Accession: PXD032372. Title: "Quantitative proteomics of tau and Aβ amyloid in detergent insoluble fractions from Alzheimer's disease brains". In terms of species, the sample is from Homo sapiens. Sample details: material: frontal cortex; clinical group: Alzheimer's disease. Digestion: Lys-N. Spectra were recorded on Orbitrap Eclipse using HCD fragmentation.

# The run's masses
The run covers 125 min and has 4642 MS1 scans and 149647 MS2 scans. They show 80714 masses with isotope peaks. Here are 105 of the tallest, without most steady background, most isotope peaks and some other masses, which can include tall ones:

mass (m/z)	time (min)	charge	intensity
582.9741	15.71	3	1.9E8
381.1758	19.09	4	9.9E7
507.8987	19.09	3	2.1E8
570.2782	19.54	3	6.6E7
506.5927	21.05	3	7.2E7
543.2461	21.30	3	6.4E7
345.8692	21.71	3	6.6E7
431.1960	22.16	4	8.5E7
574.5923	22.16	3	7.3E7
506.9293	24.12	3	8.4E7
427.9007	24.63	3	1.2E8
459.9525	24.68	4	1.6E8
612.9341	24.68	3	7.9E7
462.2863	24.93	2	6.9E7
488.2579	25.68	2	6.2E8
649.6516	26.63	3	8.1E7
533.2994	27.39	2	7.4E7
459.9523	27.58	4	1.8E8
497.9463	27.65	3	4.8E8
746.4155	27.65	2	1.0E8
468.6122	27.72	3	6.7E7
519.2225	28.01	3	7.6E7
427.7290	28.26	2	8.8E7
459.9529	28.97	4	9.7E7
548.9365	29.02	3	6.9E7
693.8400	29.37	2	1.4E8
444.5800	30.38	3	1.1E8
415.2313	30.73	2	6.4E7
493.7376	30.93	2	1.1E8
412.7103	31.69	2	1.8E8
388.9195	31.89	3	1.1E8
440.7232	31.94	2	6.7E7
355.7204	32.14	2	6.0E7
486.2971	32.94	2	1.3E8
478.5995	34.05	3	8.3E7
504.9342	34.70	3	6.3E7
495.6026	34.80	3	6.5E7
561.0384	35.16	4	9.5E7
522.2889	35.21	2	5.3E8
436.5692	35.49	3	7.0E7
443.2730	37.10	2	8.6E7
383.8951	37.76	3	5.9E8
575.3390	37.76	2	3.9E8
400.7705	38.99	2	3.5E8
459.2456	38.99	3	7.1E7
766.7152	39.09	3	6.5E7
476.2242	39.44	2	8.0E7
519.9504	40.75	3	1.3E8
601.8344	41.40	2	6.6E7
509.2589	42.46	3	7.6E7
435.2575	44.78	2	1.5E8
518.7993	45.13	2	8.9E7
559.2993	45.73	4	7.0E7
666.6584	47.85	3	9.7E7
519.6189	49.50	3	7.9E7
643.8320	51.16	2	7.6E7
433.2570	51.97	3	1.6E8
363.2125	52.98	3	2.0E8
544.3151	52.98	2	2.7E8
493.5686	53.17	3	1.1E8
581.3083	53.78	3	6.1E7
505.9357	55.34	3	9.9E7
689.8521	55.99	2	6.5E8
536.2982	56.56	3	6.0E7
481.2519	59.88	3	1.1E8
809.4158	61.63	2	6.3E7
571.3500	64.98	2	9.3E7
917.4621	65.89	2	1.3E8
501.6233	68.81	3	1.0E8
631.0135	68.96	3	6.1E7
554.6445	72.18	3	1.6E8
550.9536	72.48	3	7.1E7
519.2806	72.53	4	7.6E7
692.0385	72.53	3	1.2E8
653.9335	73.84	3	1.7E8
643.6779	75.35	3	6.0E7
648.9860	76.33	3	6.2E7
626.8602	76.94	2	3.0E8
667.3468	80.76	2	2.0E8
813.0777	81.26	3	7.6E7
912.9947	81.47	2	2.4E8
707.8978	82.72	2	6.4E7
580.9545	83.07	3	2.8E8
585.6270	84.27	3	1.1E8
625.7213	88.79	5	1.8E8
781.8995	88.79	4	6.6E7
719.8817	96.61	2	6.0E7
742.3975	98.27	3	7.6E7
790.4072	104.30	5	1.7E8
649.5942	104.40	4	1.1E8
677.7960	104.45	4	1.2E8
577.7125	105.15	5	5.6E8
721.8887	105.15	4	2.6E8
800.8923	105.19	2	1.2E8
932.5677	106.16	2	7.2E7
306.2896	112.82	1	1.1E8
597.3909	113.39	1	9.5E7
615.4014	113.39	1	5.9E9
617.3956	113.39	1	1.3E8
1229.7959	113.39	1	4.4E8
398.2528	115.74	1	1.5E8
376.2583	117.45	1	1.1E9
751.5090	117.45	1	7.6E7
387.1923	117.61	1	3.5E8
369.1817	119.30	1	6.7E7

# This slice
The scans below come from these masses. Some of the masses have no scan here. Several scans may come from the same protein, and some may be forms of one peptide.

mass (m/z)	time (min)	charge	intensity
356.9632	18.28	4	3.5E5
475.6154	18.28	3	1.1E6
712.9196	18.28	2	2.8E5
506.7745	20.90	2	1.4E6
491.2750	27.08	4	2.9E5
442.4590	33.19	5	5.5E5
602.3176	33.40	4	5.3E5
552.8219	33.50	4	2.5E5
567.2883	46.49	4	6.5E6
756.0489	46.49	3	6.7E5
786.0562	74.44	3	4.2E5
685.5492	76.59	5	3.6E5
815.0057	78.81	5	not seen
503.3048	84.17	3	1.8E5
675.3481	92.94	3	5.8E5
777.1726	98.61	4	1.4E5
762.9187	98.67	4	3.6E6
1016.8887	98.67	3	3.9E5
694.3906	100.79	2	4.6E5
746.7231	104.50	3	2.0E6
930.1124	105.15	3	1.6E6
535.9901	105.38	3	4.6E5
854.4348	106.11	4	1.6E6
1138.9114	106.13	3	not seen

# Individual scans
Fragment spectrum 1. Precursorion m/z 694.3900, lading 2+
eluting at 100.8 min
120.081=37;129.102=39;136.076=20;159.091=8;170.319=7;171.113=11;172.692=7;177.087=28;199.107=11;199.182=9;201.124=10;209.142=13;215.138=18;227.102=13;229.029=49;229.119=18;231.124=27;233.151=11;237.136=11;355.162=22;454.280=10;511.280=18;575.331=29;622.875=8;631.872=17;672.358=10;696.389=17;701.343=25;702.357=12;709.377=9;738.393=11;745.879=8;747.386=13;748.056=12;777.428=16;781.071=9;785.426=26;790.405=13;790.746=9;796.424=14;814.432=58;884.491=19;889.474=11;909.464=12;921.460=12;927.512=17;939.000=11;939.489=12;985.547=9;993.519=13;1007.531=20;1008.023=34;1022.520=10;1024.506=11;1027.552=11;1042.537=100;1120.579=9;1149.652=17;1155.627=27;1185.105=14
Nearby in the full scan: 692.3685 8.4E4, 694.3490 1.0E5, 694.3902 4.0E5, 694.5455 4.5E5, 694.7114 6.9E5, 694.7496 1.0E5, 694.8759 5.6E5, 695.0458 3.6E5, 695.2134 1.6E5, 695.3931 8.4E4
Explained peaks: 233.15: y2, 701.34: b7, 814.43: b8, 927.51: b9, 1042.54: b10, 1155.63: b11, 215.14: y2-18, 796.42: b8-18
Suggested sequence: KGVDEATIIDILT, 0.90
Protein: Annexin A1 (ANXA1, P04083)

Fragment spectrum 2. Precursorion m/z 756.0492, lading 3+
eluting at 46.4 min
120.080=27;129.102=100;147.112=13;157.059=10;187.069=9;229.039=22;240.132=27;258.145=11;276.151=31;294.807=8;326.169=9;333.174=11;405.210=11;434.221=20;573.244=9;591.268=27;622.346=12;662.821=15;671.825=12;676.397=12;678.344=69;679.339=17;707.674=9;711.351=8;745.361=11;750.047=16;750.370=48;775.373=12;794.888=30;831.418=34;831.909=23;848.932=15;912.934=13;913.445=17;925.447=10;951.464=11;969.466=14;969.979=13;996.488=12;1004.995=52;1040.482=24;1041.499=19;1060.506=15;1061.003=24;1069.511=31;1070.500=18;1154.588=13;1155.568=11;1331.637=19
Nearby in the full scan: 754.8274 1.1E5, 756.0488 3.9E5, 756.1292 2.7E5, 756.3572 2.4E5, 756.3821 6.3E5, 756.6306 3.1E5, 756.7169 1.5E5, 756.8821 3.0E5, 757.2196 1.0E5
Explained peaks: 147.11: y1, 276.15: y2, 333.17: y3, 434.22: y4, 678.34: y6, 662.82: y11^2, 912.93: y15^2, 969.47: y16^2, 1005.00: y17^2, 1069.51: y18^2, 258.15: b2, 671.83: b11^2, 745.36: b12^2, 794.89: b13^2, 1060.51: b18^2, 129.10: y1-18, 775.37: y13-18^2, 996.49: y17-17^2, 1061.00: y18-17^2, 240.13: b2-18, 925.45: b8-17, 750.05: prec-18^3, 750.37: prec-17^3, 187.07: internal GE, 120.08: immonium F
Suggested sequence: KEALEQKDREDFVPFTGEK, 0.99
Protein: Tropomodulin-2 (TMOD2, Q9NZR1)

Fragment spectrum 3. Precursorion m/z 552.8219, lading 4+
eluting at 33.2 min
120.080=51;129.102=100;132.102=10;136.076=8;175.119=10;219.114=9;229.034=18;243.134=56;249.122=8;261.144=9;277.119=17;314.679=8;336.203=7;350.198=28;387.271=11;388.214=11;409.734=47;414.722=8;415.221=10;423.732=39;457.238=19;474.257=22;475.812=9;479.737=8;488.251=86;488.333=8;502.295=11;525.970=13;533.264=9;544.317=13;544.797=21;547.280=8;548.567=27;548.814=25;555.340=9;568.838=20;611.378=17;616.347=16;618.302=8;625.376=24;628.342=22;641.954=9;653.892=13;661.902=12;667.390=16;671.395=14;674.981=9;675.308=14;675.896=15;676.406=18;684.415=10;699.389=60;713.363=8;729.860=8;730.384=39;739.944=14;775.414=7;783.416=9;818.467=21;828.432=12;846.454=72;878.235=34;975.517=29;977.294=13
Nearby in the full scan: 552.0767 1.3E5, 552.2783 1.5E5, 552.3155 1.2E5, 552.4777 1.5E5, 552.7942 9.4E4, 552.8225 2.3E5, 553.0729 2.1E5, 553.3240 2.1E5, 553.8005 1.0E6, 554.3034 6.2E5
Explained peaks: 175.12: y1, 387.27: y3, 502.30: y4, 616.35: y5, 730.38: y6, 568.84: b11^2, 625.38: b12^2, 675.90: b13^2, 739.94: b14^2, 713.36: y6-17, 120.08: b2-18^2, 667.39: b13-17^2, 548.57: prec-17^4, 548.81: prec-17^4 iso1
Suggested sequence: KQGPRTRVAAAITKNNDLVR, 0.90
Protein: Tropomodulin-2 (TMOD2, Q9NZR1)

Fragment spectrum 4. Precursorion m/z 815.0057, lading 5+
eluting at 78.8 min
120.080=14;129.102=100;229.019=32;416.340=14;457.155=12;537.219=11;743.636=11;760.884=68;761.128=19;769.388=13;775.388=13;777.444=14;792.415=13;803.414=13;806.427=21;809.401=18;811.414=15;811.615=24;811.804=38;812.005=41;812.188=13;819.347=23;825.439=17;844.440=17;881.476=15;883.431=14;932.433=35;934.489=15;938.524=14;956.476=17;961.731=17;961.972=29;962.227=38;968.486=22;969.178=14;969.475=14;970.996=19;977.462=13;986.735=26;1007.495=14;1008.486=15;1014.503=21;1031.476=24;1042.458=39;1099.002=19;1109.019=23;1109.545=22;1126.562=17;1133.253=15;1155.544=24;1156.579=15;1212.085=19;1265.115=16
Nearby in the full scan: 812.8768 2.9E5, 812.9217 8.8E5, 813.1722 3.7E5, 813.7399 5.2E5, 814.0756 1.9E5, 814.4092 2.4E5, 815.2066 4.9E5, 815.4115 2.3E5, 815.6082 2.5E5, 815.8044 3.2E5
Explained peaks: 819.35: y7, 932.43: y8, 760.88: y14^2, 881.48: y16^2, 1042.46: b18^2, 1099.00: b19^2, 1155.54: b20^2, 1212.09: b21^2, 883.43: b23^3, 968.49: b26^3, 811.41: prec-18^5, 811.62: prec-17^5
Suggested sequence: KGSYMEVEDNRSQVETDDLILKPGVVHVIDVDRGEE, 0.90
Protein: Aquaporin-4 (AQP4, P55087)

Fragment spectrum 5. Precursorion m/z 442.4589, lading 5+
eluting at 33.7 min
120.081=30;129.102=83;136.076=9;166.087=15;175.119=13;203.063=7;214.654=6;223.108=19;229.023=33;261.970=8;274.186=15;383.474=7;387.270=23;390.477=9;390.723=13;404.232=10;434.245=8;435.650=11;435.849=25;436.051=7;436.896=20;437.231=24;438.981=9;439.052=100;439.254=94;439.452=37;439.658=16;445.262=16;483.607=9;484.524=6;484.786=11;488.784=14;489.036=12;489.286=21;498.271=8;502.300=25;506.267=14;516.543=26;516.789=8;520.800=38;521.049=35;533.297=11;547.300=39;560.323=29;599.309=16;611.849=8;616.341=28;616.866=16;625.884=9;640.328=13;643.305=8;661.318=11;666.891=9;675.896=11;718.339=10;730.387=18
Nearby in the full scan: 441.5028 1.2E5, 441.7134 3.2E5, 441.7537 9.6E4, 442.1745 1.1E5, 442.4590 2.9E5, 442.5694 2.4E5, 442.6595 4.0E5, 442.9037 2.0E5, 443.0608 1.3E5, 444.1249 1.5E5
Same neutral mass as scan 3, at another charge and at about the same time. Shared peaks include scan 3's b13^2, y1, y3, y4, y5 and y6.
Explained peaks: 175.12: y1, 274.19: y2, 387.27: y3, 502.30: y4, 616.34: y5, 730.39: y6, 675.90: b13^2, 599.31: y5-17, 120.08: b2-18^2, 404.23: b7-17^2, 489.29: b9-17^2, 560.32: b11-17^2, 616.87: b12-17^2, 666.89: b13-18^2, 439.05: prec-17^5, 439.25: prec-17^5 iso1, 439.45: prec-17^5 iso2
Suggested sequence: KQGPRTRVAAAITKNNDLVR, 0.90
Protein: Tropomodulin-2 (TMOD2, Q9NZR1)

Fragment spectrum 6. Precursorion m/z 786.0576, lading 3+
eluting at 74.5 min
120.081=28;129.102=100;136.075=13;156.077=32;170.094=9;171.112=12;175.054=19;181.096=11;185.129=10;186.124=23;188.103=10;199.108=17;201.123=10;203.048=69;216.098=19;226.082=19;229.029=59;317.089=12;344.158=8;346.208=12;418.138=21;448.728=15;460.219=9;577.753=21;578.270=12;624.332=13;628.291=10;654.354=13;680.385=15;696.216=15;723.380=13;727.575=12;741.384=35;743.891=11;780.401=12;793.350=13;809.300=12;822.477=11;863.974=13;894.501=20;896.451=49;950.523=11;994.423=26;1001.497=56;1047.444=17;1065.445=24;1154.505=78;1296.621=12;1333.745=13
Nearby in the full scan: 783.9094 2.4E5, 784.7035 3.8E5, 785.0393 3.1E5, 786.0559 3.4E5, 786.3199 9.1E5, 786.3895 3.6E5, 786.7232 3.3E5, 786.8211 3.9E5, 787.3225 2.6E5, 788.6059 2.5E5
Explained peaks: 156.08: y1, 896.45: y9, 448.73: y9^2, 186.12: b2, 654.35: b8, 741.38: b9, 1001.50: b11, 723.38: b9-18, 216.10: internal GSA, 460.22: internal PTFN, 120.08: immonium F, 136.08: immonium Y
Suggested sequence: KGGPGSAVSPYPTFNPSSDVAALH, 0.90
Protein: Annexin A1 (ANXA1, P04083)

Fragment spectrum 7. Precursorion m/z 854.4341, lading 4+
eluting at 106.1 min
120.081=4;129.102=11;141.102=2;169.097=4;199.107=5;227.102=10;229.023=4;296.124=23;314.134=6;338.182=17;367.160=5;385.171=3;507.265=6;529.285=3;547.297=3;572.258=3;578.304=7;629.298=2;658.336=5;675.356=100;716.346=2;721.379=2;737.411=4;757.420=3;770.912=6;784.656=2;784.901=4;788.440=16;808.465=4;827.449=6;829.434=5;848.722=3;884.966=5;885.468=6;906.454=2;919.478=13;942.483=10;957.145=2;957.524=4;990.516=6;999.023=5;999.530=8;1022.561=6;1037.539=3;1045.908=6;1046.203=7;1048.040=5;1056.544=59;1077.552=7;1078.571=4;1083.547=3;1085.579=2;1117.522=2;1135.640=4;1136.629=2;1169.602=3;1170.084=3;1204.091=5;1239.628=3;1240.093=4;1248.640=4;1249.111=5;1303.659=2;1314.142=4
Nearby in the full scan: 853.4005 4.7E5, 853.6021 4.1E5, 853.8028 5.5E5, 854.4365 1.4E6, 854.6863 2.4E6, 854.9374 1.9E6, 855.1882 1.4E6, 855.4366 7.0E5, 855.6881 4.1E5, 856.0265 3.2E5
Explained peaks: 507.27: y4, 578.30: y5, 675.36: y6, 338.18: y6^2, 788.44: y7, 919.48: y8, 990.52: y9, 1077.55: y10, 1303.66: y12, 716.35: b6, 829.43: b7, 957.52: b8, 1085.58: b9, 721.38: b12^2, 770.91: b13^2, 827.45: b14^2, 884.97: b15^2, 942.48: b16^2, 999.02: b17^2, 1056.54: b18^2, 1314.14: b23^2, 658.34: y6-17, 1204.09: b21-18^2, 1239.63: b22-18^2, 1240.09: b22-17^2, 141.10: internal PA-28, 169.10: internal PA, 199.11: internal PE-28, 227.10: internal PE, 296.12: internal PES-18, 314.13: internal PES, 385.17: internal PESA, 529.29: internal PAGFR, 629.30: internal PESAML, 120.08: immonium F, 885.47: b15^2 iso1, 999.53: b17^2 iso1
Suggested sequence: KLSEEELKQLENVLDDLDPESAMLPAGFRQ, 0.99
Protein: Tropomodulin-2 (TMOD2, Q9NZR1)

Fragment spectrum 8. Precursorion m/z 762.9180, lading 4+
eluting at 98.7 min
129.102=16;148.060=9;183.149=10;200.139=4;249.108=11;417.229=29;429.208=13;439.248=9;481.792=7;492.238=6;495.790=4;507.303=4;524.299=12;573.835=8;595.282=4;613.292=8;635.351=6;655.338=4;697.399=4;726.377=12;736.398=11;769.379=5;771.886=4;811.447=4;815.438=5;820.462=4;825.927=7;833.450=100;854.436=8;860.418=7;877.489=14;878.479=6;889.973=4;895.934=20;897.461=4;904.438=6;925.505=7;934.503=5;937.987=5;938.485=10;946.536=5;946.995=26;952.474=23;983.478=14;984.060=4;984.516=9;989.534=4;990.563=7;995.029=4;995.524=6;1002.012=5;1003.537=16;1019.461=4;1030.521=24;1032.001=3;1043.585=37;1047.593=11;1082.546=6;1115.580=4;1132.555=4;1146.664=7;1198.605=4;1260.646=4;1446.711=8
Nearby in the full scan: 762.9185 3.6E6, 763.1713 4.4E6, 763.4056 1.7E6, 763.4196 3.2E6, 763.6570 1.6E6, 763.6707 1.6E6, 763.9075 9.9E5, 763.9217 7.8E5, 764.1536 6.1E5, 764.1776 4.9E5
Explained peaks: 635.35: y5, 736.40: y6, 833.45: y7, 417.23: y7^2, 946.54: y8, 1043.59: y9, 984.06: y17^2, 200.14: b2, 429.21: b4, 613.29: b6, 726.38: b7, 854.44: b8, 983.48: b9, 492.24: b9^2, 1082.55: b10, 655.34: b12^2, 769.38: b14^2, 825.93: b15^2, 889.97: b16^2, 947.00: b17^2, 1003.54: b18^2, 815.44: y7-18, 595.28: b6-18, 937.99: b17-18^2, 938.49: b17-17^2, 995.03: b18-17^2, 995.52: b18-17^2 iso1
Suggested sequence: KANDPSLQEVNLNNIKNIPIPTLREFA, 0.99
Protein: Tropomodulin-2 (TMOD2, Q9NZR1)
Likely co-fragmented peptide: KVAHALAEGLGVIAC[Carbamidomethyl]IGEKLDEREAGITE (4+, m/z 763.15): 148.06: y1, 249.11: y2, 507.30: b5, 820.46: b8, 877.49: b9, 904.44: y8, 1019.46: y9, 1047.59: b11, 1146.66: b12, 1260.65: y11, 1446.71: y13

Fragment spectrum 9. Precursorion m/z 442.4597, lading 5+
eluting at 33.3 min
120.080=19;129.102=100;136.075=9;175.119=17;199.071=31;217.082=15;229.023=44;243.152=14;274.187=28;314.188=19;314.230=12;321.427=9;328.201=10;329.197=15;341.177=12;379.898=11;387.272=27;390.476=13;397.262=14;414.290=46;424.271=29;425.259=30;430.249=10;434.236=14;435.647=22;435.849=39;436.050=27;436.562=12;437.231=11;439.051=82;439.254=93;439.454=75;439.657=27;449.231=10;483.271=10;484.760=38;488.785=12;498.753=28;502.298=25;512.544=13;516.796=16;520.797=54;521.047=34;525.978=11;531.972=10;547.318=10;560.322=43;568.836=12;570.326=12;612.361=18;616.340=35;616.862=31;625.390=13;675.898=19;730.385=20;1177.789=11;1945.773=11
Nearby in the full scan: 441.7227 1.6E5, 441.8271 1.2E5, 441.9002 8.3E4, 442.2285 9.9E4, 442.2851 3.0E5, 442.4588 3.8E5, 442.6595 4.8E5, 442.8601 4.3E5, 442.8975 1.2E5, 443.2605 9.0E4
Same neutral mass as scan 3, in a different charge state and at about the same time. Shared peaks include scan 3's b11^2, b13^2, y1, y3, y4, y5 and y6.
Explained peaks: 175.12: y1, 274.19: y2, 387.27: y3, 502.30: y4, 616.34: y5, 730.39: y6, 568.84: b11^2, 675.90: b13^2, 120.08: b2-18^2, 560.32: b11-17^2, 616.86: b12-17^2, 439.05: prec-17^5, 439.25: prec-17^5 iso1, 439.45: prec-17^5 iso2, 439.66: prec-17^5 iso3
Suggested sequence: KQGPRTRVAAAITKNNDLVR, 0.99
Protein: Tropomodulin-2 (TMOD2, Q9NZR1)

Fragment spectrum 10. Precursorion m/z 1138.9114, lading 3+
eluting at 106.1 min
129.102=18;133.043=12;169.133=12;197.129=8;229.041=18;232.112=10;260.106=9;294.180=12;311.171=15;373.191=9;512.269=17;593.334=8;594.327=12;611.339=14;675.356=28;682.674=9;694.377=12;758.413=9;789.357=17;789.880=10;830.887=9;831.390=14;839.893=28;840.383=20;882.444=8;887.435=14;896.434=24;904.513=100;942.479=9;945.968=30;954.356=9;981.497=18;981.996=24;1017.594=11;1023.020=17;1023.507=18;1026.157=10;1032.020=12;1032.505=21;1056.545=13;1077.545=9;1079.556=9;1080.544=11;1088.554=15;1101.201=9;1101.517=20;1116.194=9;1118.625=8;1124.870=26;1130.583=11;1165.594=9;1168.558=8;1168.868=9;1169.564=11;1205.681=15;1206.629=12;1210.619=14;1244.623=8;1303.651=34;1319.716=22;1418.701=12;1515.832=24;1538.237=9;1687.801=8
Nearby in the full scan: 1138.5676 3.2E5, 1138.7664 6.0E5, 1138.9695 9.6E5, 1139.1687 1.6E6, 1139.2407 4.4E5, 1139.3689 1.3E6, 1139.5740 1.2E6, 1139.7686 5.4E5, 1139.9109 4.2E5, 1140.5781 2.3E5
The same neutral mass as scan 7, in a different charge state and at about the same time. Shared peaks include scan 7's b16^2, b18^2, y6, y10 and y12.
Explained peaks: 675.36: y6, 1077.55: y10, 1303.65: y12, 1418.70: y13, 942.48: b16^2, 1056.55: b18^2, 1169.56: b20^2
Suggested sequence: KLSEEELKQLENVLDDLDPESAMLPAGFRQ, 0.60
Protein: Tropomodulin-2 (TMOD2, Q9NZR1), if the peptide is right

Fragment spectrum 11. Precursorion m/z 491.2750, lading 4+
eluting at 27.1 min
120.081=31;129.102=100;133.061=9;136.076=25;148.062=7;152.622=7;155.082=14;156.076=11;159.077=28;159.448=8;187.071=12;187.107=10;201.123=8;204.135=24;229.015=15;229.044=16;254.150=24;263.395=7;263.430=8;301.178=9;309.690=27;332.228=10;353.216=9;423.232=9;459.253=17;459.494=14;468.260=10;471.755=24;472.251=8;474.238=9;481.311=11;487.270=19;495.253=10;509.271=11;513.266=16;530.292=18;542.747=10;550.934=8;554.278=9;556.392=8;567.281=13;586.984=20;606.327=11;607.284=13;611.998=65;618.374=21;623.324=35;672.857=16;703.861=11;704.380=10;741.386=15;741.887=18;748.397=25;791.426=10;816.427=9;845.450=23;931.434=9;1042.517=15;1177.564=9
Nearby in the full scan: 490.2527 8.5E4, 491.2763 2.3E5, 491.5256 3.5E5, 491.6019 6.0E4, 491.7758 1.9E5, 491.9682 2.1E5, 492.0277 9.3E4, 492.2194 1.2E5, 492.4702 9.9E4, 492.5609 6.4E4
Explained peaks: 204.14: y2, 332.23: y3, 509.27: y9^2, 623.32: y11^2, 672.86: y12^2, 741.39: y13^2, 612.00: y17^3, 459.25: y17^4, 481.31: b5, 618.37: b6, 309.69: b6^2, 586.98: b16^3, 187.11: y2-17, 301.18: b6-17^2, 254.15: internal PGV, 353.22: internal PGVV, 741.89: y13^2 iso1
Suggested sequence: KPGVVHVIDVDRGEEKKG, 0.90
Protein: Aquaporin-4 (AQP4, P55087)

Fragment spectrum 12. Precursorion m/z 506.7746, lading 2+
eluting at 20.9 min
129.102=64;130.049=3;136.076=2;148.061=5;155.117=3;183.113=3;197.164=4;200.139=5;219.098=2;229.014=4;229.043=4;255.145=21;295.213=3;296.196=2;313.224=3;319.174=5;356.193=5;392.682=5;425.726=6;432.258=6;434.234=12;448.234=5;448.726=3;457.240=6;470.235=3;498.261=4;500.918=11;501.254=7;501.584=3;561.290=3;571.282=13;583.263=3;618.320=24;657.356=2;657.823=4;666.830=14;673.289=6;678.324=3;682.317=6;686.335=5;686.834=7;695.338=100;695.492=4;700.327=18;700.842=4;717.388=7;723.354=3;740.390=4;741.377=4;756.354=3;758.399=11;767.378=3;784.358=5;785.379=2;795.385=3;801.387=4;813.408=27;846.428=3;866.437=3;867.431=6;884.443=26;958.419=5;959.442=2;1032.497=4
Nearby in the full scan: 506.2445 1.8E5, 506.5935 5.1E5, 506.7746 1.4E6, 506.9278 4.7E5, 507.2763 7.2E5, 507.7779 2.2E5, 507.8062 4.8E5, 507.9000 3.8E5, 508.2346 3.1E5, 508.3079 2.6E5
Explained peaks: 255.15: y2, 356.19: y3, 470.24: y4, 571.28: y5, 700.33: y6, 813.41: y7, 884.44: y8, 200.14: b2, 313.22: b3, 657.36: b6, 758.40: b7, 448.23: b8^2, 682.32: y6-18, 866.44: y8-18, 183.11: b2-17, 295.21: b3-18, 296.20: b3-17, 740.39: b7-18, 741.38: b7-17, 498.26: prec-17^2
Suggested sequence: KALETNTHV, 0.99
Protein: Tropomodulin-2 (TMOD2, Q9NZR1) (or a close relative)
Likely co-fragmented peptide: KGGSRGEEVGELSRG (3+, m/z 506.59): 319.17: y3, 432.26: y4, 618.32: y6, 717.39: y7, 801.39: b8, 846.43: y8, 1032.50: y10

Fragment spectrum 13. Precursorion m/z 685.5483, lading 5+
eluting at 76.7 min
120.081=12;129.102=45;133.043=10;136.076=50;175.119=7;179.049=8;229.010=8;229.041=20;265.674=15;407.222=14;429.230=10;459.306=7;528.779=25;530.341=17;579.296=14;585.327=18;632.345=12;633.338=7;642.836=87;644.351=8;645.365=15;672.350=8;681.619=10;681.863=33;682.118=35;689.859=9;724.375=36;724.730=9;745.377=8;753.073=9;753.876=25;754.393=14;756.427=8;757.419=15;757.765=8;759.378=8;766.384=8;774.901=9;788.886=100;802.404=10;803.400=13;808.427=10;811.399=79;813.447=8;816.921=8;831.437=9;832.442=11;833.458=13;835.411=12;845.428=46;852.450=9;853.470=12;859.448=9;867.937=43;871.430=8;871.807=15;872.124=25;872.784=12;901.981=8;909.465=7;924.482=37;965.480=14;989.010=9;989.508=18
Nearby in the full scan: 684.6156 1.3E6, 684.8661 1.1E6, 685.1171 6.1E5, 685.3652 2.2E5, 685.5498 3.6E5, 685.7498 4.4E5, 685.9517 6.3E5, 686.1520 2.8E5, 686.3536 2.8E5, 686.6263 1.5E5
Explained peaks: 175.12: y1, 459.31: y4, 530.34: y5, 265.67: y5^2, 645.37: y6, 808.43: y7, 632.35: y11^2, 689.86: y12^2, 753.88: y13^2, 811.40: y14^2, 867.94: y15^2, 924.48: y16^2, 989.01: y17^2, 813.45: b7, 407.22: b7^2, 528.78: b10^2, 585.33: b11^2, 642.84: b12^2, 724.38: b13^2, 788.89: b14^2, 845.43: b15^2, 901.98: b16^2, 872.78: b23^3, 965.48: b25^3, 745.38: y13-17^2, 802.40: y14-18^2, 852.45: b8-18, 136.08: immonium Y, 989.51: y17^2 iso1
Suggested sequence: KGRRAEDGSVIDYELIDQDARDLYDAGVKR, 0.99
Protein: Annexin A2 (ANXA2, P07355)

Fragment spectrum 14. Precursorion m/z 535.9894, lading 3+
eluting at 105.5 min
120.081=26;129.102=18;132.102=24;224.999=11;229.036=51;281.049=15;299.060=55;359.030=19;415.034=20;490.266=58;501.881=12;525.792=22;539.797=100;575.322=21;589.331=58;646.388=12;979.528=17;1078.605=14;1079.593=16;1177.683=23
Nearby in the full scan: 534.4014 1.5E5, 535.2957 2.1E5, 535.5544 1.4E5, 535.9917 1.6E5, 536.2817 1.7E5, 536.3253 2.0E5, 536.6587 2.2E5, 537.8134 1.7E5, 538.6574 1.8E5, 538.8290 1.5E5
Explained peaks: 132.10: y1, 979.53: b9, 490.27: b9^2, 1078.61: b10, 539.80: b10^2, 589.33: b11^2
Suggested sequence: KALTGHLEEVVLALL, 0.90
Protein: Annexin A1 (ANXA1, P04083)

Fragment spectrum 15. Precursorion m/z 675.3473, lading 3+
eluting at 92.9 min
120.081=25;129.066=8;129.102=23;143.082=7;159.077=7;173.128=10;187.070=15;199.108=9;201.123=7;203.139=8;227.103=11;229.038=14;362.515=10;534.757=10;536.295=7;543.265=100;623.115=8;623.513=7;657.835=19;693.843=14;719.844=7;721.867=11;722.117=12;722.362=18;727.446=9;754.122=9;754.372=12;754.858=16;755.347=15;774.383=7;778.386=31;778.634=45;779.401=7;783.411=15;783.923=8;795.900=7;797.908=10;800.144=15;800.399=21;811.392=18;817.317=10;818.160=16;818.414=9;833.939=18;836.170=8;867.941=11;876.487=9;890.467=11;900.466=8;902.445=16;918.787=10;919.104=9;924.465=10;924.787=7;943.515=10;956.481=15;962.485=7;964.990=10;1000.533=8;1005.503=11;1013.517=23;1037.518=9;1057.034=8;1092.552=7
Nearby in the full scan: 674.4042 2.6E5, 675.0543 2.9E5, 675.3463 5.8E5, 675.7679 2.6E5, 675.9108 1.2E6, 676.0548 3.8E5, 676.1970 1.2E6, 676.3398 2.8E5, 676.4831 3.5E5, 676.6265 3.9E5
Explained peaks: 203.14: y2, 754.86: b14^2, 811.39: b15^2, 867.94: b16^2, 227.10: b2-17, 902.45: b17-18^2, 120.08: immonium F
Suggested sequence: KDITSDTSGDFRNALLSLA, 0.60
Protein: Annexin A1 (ANXA1, P04083), if the peptide is right

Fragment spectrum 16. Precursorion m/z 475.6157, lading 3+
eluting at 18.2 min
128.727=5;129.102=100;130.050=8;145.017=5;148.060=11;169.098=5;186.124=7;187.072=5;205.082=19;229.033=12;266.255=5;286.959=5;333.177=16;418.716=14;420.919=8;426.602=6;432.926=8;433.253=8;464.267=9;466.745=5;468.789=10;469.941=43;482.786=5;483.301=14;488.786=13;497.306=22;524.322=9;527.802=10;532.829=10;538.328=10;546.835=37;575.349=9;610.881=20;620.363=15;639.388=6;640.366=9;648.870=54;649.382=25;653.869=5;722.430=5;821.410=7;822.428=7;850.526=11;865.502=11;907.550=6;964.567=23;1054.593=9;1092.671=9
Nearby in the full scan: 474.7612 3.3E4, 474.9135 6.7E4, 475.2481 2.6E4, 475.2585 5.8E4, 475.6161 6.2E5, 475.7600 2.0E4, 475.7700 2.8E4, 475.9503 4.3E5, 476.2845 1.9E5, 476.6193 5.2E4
Explained peaks: 148.06: y1, 205.08: y2, 333.18: y3, 1054.59: y10, 527.80: y10^2, 620.36: y12^2, 648.87: y13^2, 186.12: b2, 497.31: b10^2, 1092.67: b11, 546.84: b11^2, 610.88: b12^2, 639.39: b13^2, 130.05: y1-18, 187.07: y2-18, 640.37: y13-17^2, 169.10: b2-17, 488.79: b10-17^2, 538.33: b11-17^2, 469.94: prec-17^3
Suggested sequence: KGGKGPVRNVVKGE, 0.99
Protein: Tropomodulin-2 (TMOD2, Q9NZR1)

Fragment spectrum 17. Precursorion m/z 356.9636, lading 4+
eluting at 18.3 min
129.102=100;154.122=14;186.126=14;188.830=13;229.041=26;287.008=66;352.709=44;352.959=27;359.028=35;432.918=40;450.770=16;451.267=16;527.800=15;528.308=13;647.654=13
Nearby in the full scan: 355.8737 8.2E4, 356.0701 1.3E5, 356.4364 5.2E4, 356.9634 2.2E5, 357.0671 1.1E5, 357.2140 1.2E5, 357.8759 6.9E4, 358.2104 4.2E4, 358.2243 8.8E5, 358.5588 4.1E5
Explained peaks: 450.77: y8^2, 527.80: y10^2, 432.92: y13^3, 186.13: b2, 352.71: prec-17^4, 352.96: prec-17^4 iso1, 451.27: y8^2 iso1
Suggested sequence: KGGKGPVRNVVKGE, 0.90
Protein: Tropomodulin-2 (TMOD2, Q9NZR1)

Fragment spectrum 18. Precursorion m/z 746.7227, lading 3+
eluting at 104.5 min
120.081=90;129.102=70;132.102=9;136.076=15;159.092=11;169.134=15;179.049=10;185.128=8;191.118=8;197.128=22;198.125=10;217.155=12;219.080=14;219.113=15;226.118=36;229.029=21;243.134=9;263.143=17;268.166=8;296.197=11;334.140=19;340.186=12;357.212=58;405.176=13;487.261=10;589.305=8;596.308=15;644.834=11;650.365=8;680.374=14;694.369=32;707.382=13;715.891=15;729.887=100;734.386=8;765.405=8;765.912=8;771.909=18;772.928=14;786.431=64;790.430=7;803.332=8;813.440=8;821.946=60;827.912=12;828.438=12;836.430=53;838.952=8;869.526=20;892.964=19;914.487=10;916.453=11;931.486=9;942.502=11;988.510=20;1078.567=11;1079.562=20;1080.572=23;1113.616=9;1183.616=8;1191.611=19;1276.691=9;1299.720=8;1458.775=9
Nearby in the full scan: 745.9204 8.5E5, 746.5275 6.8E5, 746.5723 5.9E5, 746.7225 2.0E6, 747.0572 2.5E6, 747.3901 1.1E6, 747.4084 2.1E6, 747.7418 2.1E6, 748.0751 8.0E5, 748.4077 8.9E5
Explained peaks: 132.10: y1, 263.14: y2, 1191.61: b11, 596.31: b11^2, 644.83: b12^2, 694.37: b13^2, 1458.78: b14, 729.89: b14^2, 786.43: b15^2, 821.95: b16^2, 988.51: b19^2, 813.44: b16-17^2, 268.17: internal PVA, 334.14: internal FAD, 357.21: internal LAAT, 405.18: internal AFAD, 120.08: immonium F
Suggested sequence: KFSLAATRSNDPVAIAFADML, 0.90
Protein: Tropomodulin-2 (TMOD2, Q9NZR1)

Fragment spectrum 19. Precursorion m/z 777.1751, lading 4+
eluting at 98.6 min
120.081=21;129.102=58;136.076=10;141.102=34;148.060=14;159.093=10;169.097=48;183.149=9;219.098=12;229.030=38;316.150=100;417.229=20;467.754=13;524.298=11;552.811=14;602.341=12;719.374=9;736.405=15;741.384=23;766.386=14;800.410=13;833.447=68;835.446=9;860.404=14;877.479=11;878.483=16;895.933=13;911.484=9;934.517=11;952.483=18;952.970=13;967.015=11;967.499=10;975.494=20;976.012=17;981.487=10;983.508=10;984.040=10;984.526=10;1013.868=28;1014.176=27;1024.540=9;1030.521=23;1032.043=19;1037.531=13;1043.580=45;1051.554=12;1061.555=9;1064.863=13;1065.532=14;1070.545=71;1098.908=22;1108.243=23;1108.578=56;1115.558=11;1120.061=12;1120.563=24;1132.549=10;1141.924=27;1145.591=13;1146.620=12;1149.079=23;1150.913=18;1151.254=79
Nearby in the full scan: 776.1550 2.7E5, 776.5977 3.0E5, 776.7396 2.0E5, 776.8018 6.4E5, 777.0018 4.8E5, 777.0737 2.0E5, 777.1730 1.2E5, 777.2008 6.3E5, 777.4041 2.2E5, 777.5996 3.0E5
Explained peaks: 736.41: y6, 833.45: y7, 417.23: y7^2, 1043.58: y9, 984.04: y17^2, 975.49: b17^2, 1032.04: b18^2, 719.37: y6-17, 766.39: b7-17, 120.08: immonium F
Suggested sequence: KAND[Carbamidomethyl]PSLQEVNLNNIKNIPIPTLREFA, 0.15; alternatively KANDPSLQE[Carbamidomethyl]VNLNNIKNIPIPTLREFA, 0.15
Protein: Tropomodulin-2 (TMOD2, Q9NZR1), if the peptide is right

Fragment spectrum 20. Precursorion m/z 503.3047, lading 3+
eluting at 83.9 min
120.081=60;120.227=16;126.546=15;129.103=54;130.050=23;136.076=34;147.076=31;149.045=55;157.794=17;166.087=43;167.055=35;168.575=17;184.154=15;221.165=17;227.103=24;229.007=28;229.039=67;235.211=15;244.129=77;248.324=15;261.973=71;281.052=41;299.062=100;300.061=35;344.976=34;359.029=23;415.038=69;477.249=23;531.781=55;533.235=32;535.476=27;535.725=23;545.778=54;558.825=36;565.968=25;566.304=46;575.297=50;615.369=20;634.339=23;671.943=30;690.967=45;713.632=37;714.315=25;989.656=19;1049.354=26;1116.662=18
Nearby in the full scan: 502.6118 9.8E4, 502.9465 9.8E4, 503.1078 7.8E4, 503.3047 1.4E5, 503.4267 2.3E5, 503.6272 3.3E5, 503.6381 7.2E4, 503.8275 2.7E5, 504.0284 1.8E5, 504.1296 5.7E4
Explained peaks: 166.09: y1, 129.10: b2^2, 1116.66: b9, 558.83: b9^2, 615.37: b10^2, 120.08: immonium F, 136.08: immonium Y
Suggested sequence: KKNRIAIYELLF, 0.90
Protein: Small ribosomal subunit protein eS10 (RPS10, P46783)

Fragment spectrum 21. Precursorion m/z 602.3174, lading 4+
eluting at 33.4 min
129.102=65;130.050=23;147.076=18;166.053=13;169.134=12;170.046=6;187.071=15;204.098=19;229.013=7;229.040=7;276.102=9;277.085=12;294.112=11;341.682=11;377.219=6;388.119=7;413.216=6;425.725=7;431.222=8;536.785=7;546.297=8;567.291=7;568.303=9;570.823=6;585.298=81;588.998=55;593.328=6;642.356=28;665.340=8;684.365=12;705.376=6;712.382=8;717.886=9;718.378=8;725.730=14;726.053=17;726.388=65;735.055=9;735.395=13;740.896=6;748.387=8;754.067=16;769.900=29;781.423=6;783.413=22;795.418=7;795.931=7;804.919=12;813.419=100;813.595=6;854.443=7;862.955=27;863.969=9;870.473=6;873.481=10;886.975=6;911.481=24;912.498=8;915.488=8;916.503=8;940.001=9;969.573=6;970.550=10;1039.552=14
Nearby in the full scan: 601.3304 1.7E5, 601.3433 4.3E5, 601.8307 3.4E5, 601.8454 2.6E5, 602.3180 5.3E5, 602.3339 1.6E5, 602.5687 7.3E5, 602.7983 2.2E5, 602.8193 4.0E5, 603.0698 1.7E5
Explained peaks: 147.08: y1, 204.10: y2, 568.30: y6, 726.39: y15^2, 769.90: y16^2, 813.42: y17^2, 862.96: y18^2, 911.48: y19^2, 940.00: y20^2, 431.22: b4, 585.30: b6, 341.68: b7^2, 781.42: b8, 712.38: b15^2, 735.06: b23^3, 754.07: b24^3, 130.05: y1-17, 187.07: y2-17, 717.89: y15-17^2, 804.92: y17-17^2, 854.44: y18-17^2, 413.22: b4-18, 567.29: b6-18, 425.73: b9-18^2, 735.40: b23^3 iso1
Suggested sequence: KNTSPGPVSSPGRASGTTRPGPLGQ, 0.90
Protein: Proline-rich protein 36 (PRR36, Q9H6K5)

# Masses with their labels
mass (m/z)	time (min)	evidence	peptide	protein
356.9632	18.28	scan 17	KGGKGPVRNVVKGE	TMOD2
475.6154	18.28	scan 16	KGGKGPVRNVVKGE	TMOD2
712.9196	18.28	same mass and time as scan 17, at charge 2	KGGKGPVRNVVKGE	TMOD2
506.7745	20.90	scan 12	KALETNTHV	TMOD2 (or a close relative)
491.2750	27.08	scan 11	KPGVVHVIDVDRGEEKKG	AQP4
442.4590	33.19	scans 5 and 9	KQGPRTRVAAAITKNNDLVR	TMOD2
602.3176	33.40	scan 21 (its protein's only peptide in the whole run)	KNTSPGPVSSPGRASGTTRPGPLGQ	PRR36 (rests on one peptide)
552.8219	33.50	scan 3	KQGPRTRVAAAITKNNDLVR	TMOD2
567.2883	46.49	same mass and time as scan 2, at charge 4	KEALEQKDREDFVPFTGEK	TMOD2
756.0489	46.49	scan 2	KEALEQKDREDFVPFTGEK	TMOD2
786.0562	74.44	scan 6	KGGPGSAVSPYPTFNPSSDVAALH	ANXA1
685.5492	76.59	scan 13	KGRRAEDGSVIDYELIDQDARDLYDAGVKR	ANXA2
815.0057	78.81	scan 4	KGSYMEVEDNRSQVETDDLILKPGVVHVIDVDRGEE	AQP4
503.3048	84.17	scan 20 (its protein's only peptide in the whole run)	KKNRIAIYELLF	RPS10 (rests on one peptide)
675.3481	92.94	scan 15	KDITSDTSGDFRNALLSLA (uncertain)	ANXA1, if the peptide is right
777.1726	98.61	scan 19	KAND[Carbamidomethyl]PSLQEVNLNNIKNIPIPTLREFA (only a guess)	TMOD2, if the peptide is right
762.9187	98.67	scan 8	KANDPSLQEVNLNNIKNIPIPTLREFA	TMOD2
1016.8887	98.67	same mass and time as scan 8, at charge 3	KANDPSLQEVNLNNIKNIPIPTLREFA	TMOD2
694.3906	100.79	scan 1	KGVDEATIIDILT	ANXA1
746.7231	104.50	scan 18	KFSLAATRSNDPVAIAFADML	TMOD2
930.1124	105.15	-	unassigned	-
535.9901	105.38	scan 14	KALTGHLEEVVLALL	ANXA1
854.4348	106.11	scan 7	KLSEEELKQLENVLDDLDPESAMLPAGFRQ	TMOD2
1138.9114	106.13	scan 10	KLSEEELKQLENVLDDLDPESAMLPAGFRQ (uncertain)	TMOD2, if the peptide is right

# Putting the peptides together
- Scans 1, 6 and 14: 3 peptides of Annexin A1 (ANXA1, P04083). These scans cover residues 29-52, 58-70 and 98-112 of its 346 residues. Scan 15 may belong here too.
- Scans 2, 3, 5, 7, 8, 9, 12, 16, 17 and 18: 7 peptides of Tropomodulin-2 (TMOD2, Q9NZR1). These scans cover residues 23-52, 75-93, 157-170, 193-228, 230-250 and 323-342 of its 351 residues. 1 of the peptides could also come from a close relative. Scans 10 and 19 may belong here too.
- Scans 4 and 11: 2 peptides of Aquaporin-4 (AQP4, P55087). These scans cover residues 274-312 of its 323 residues.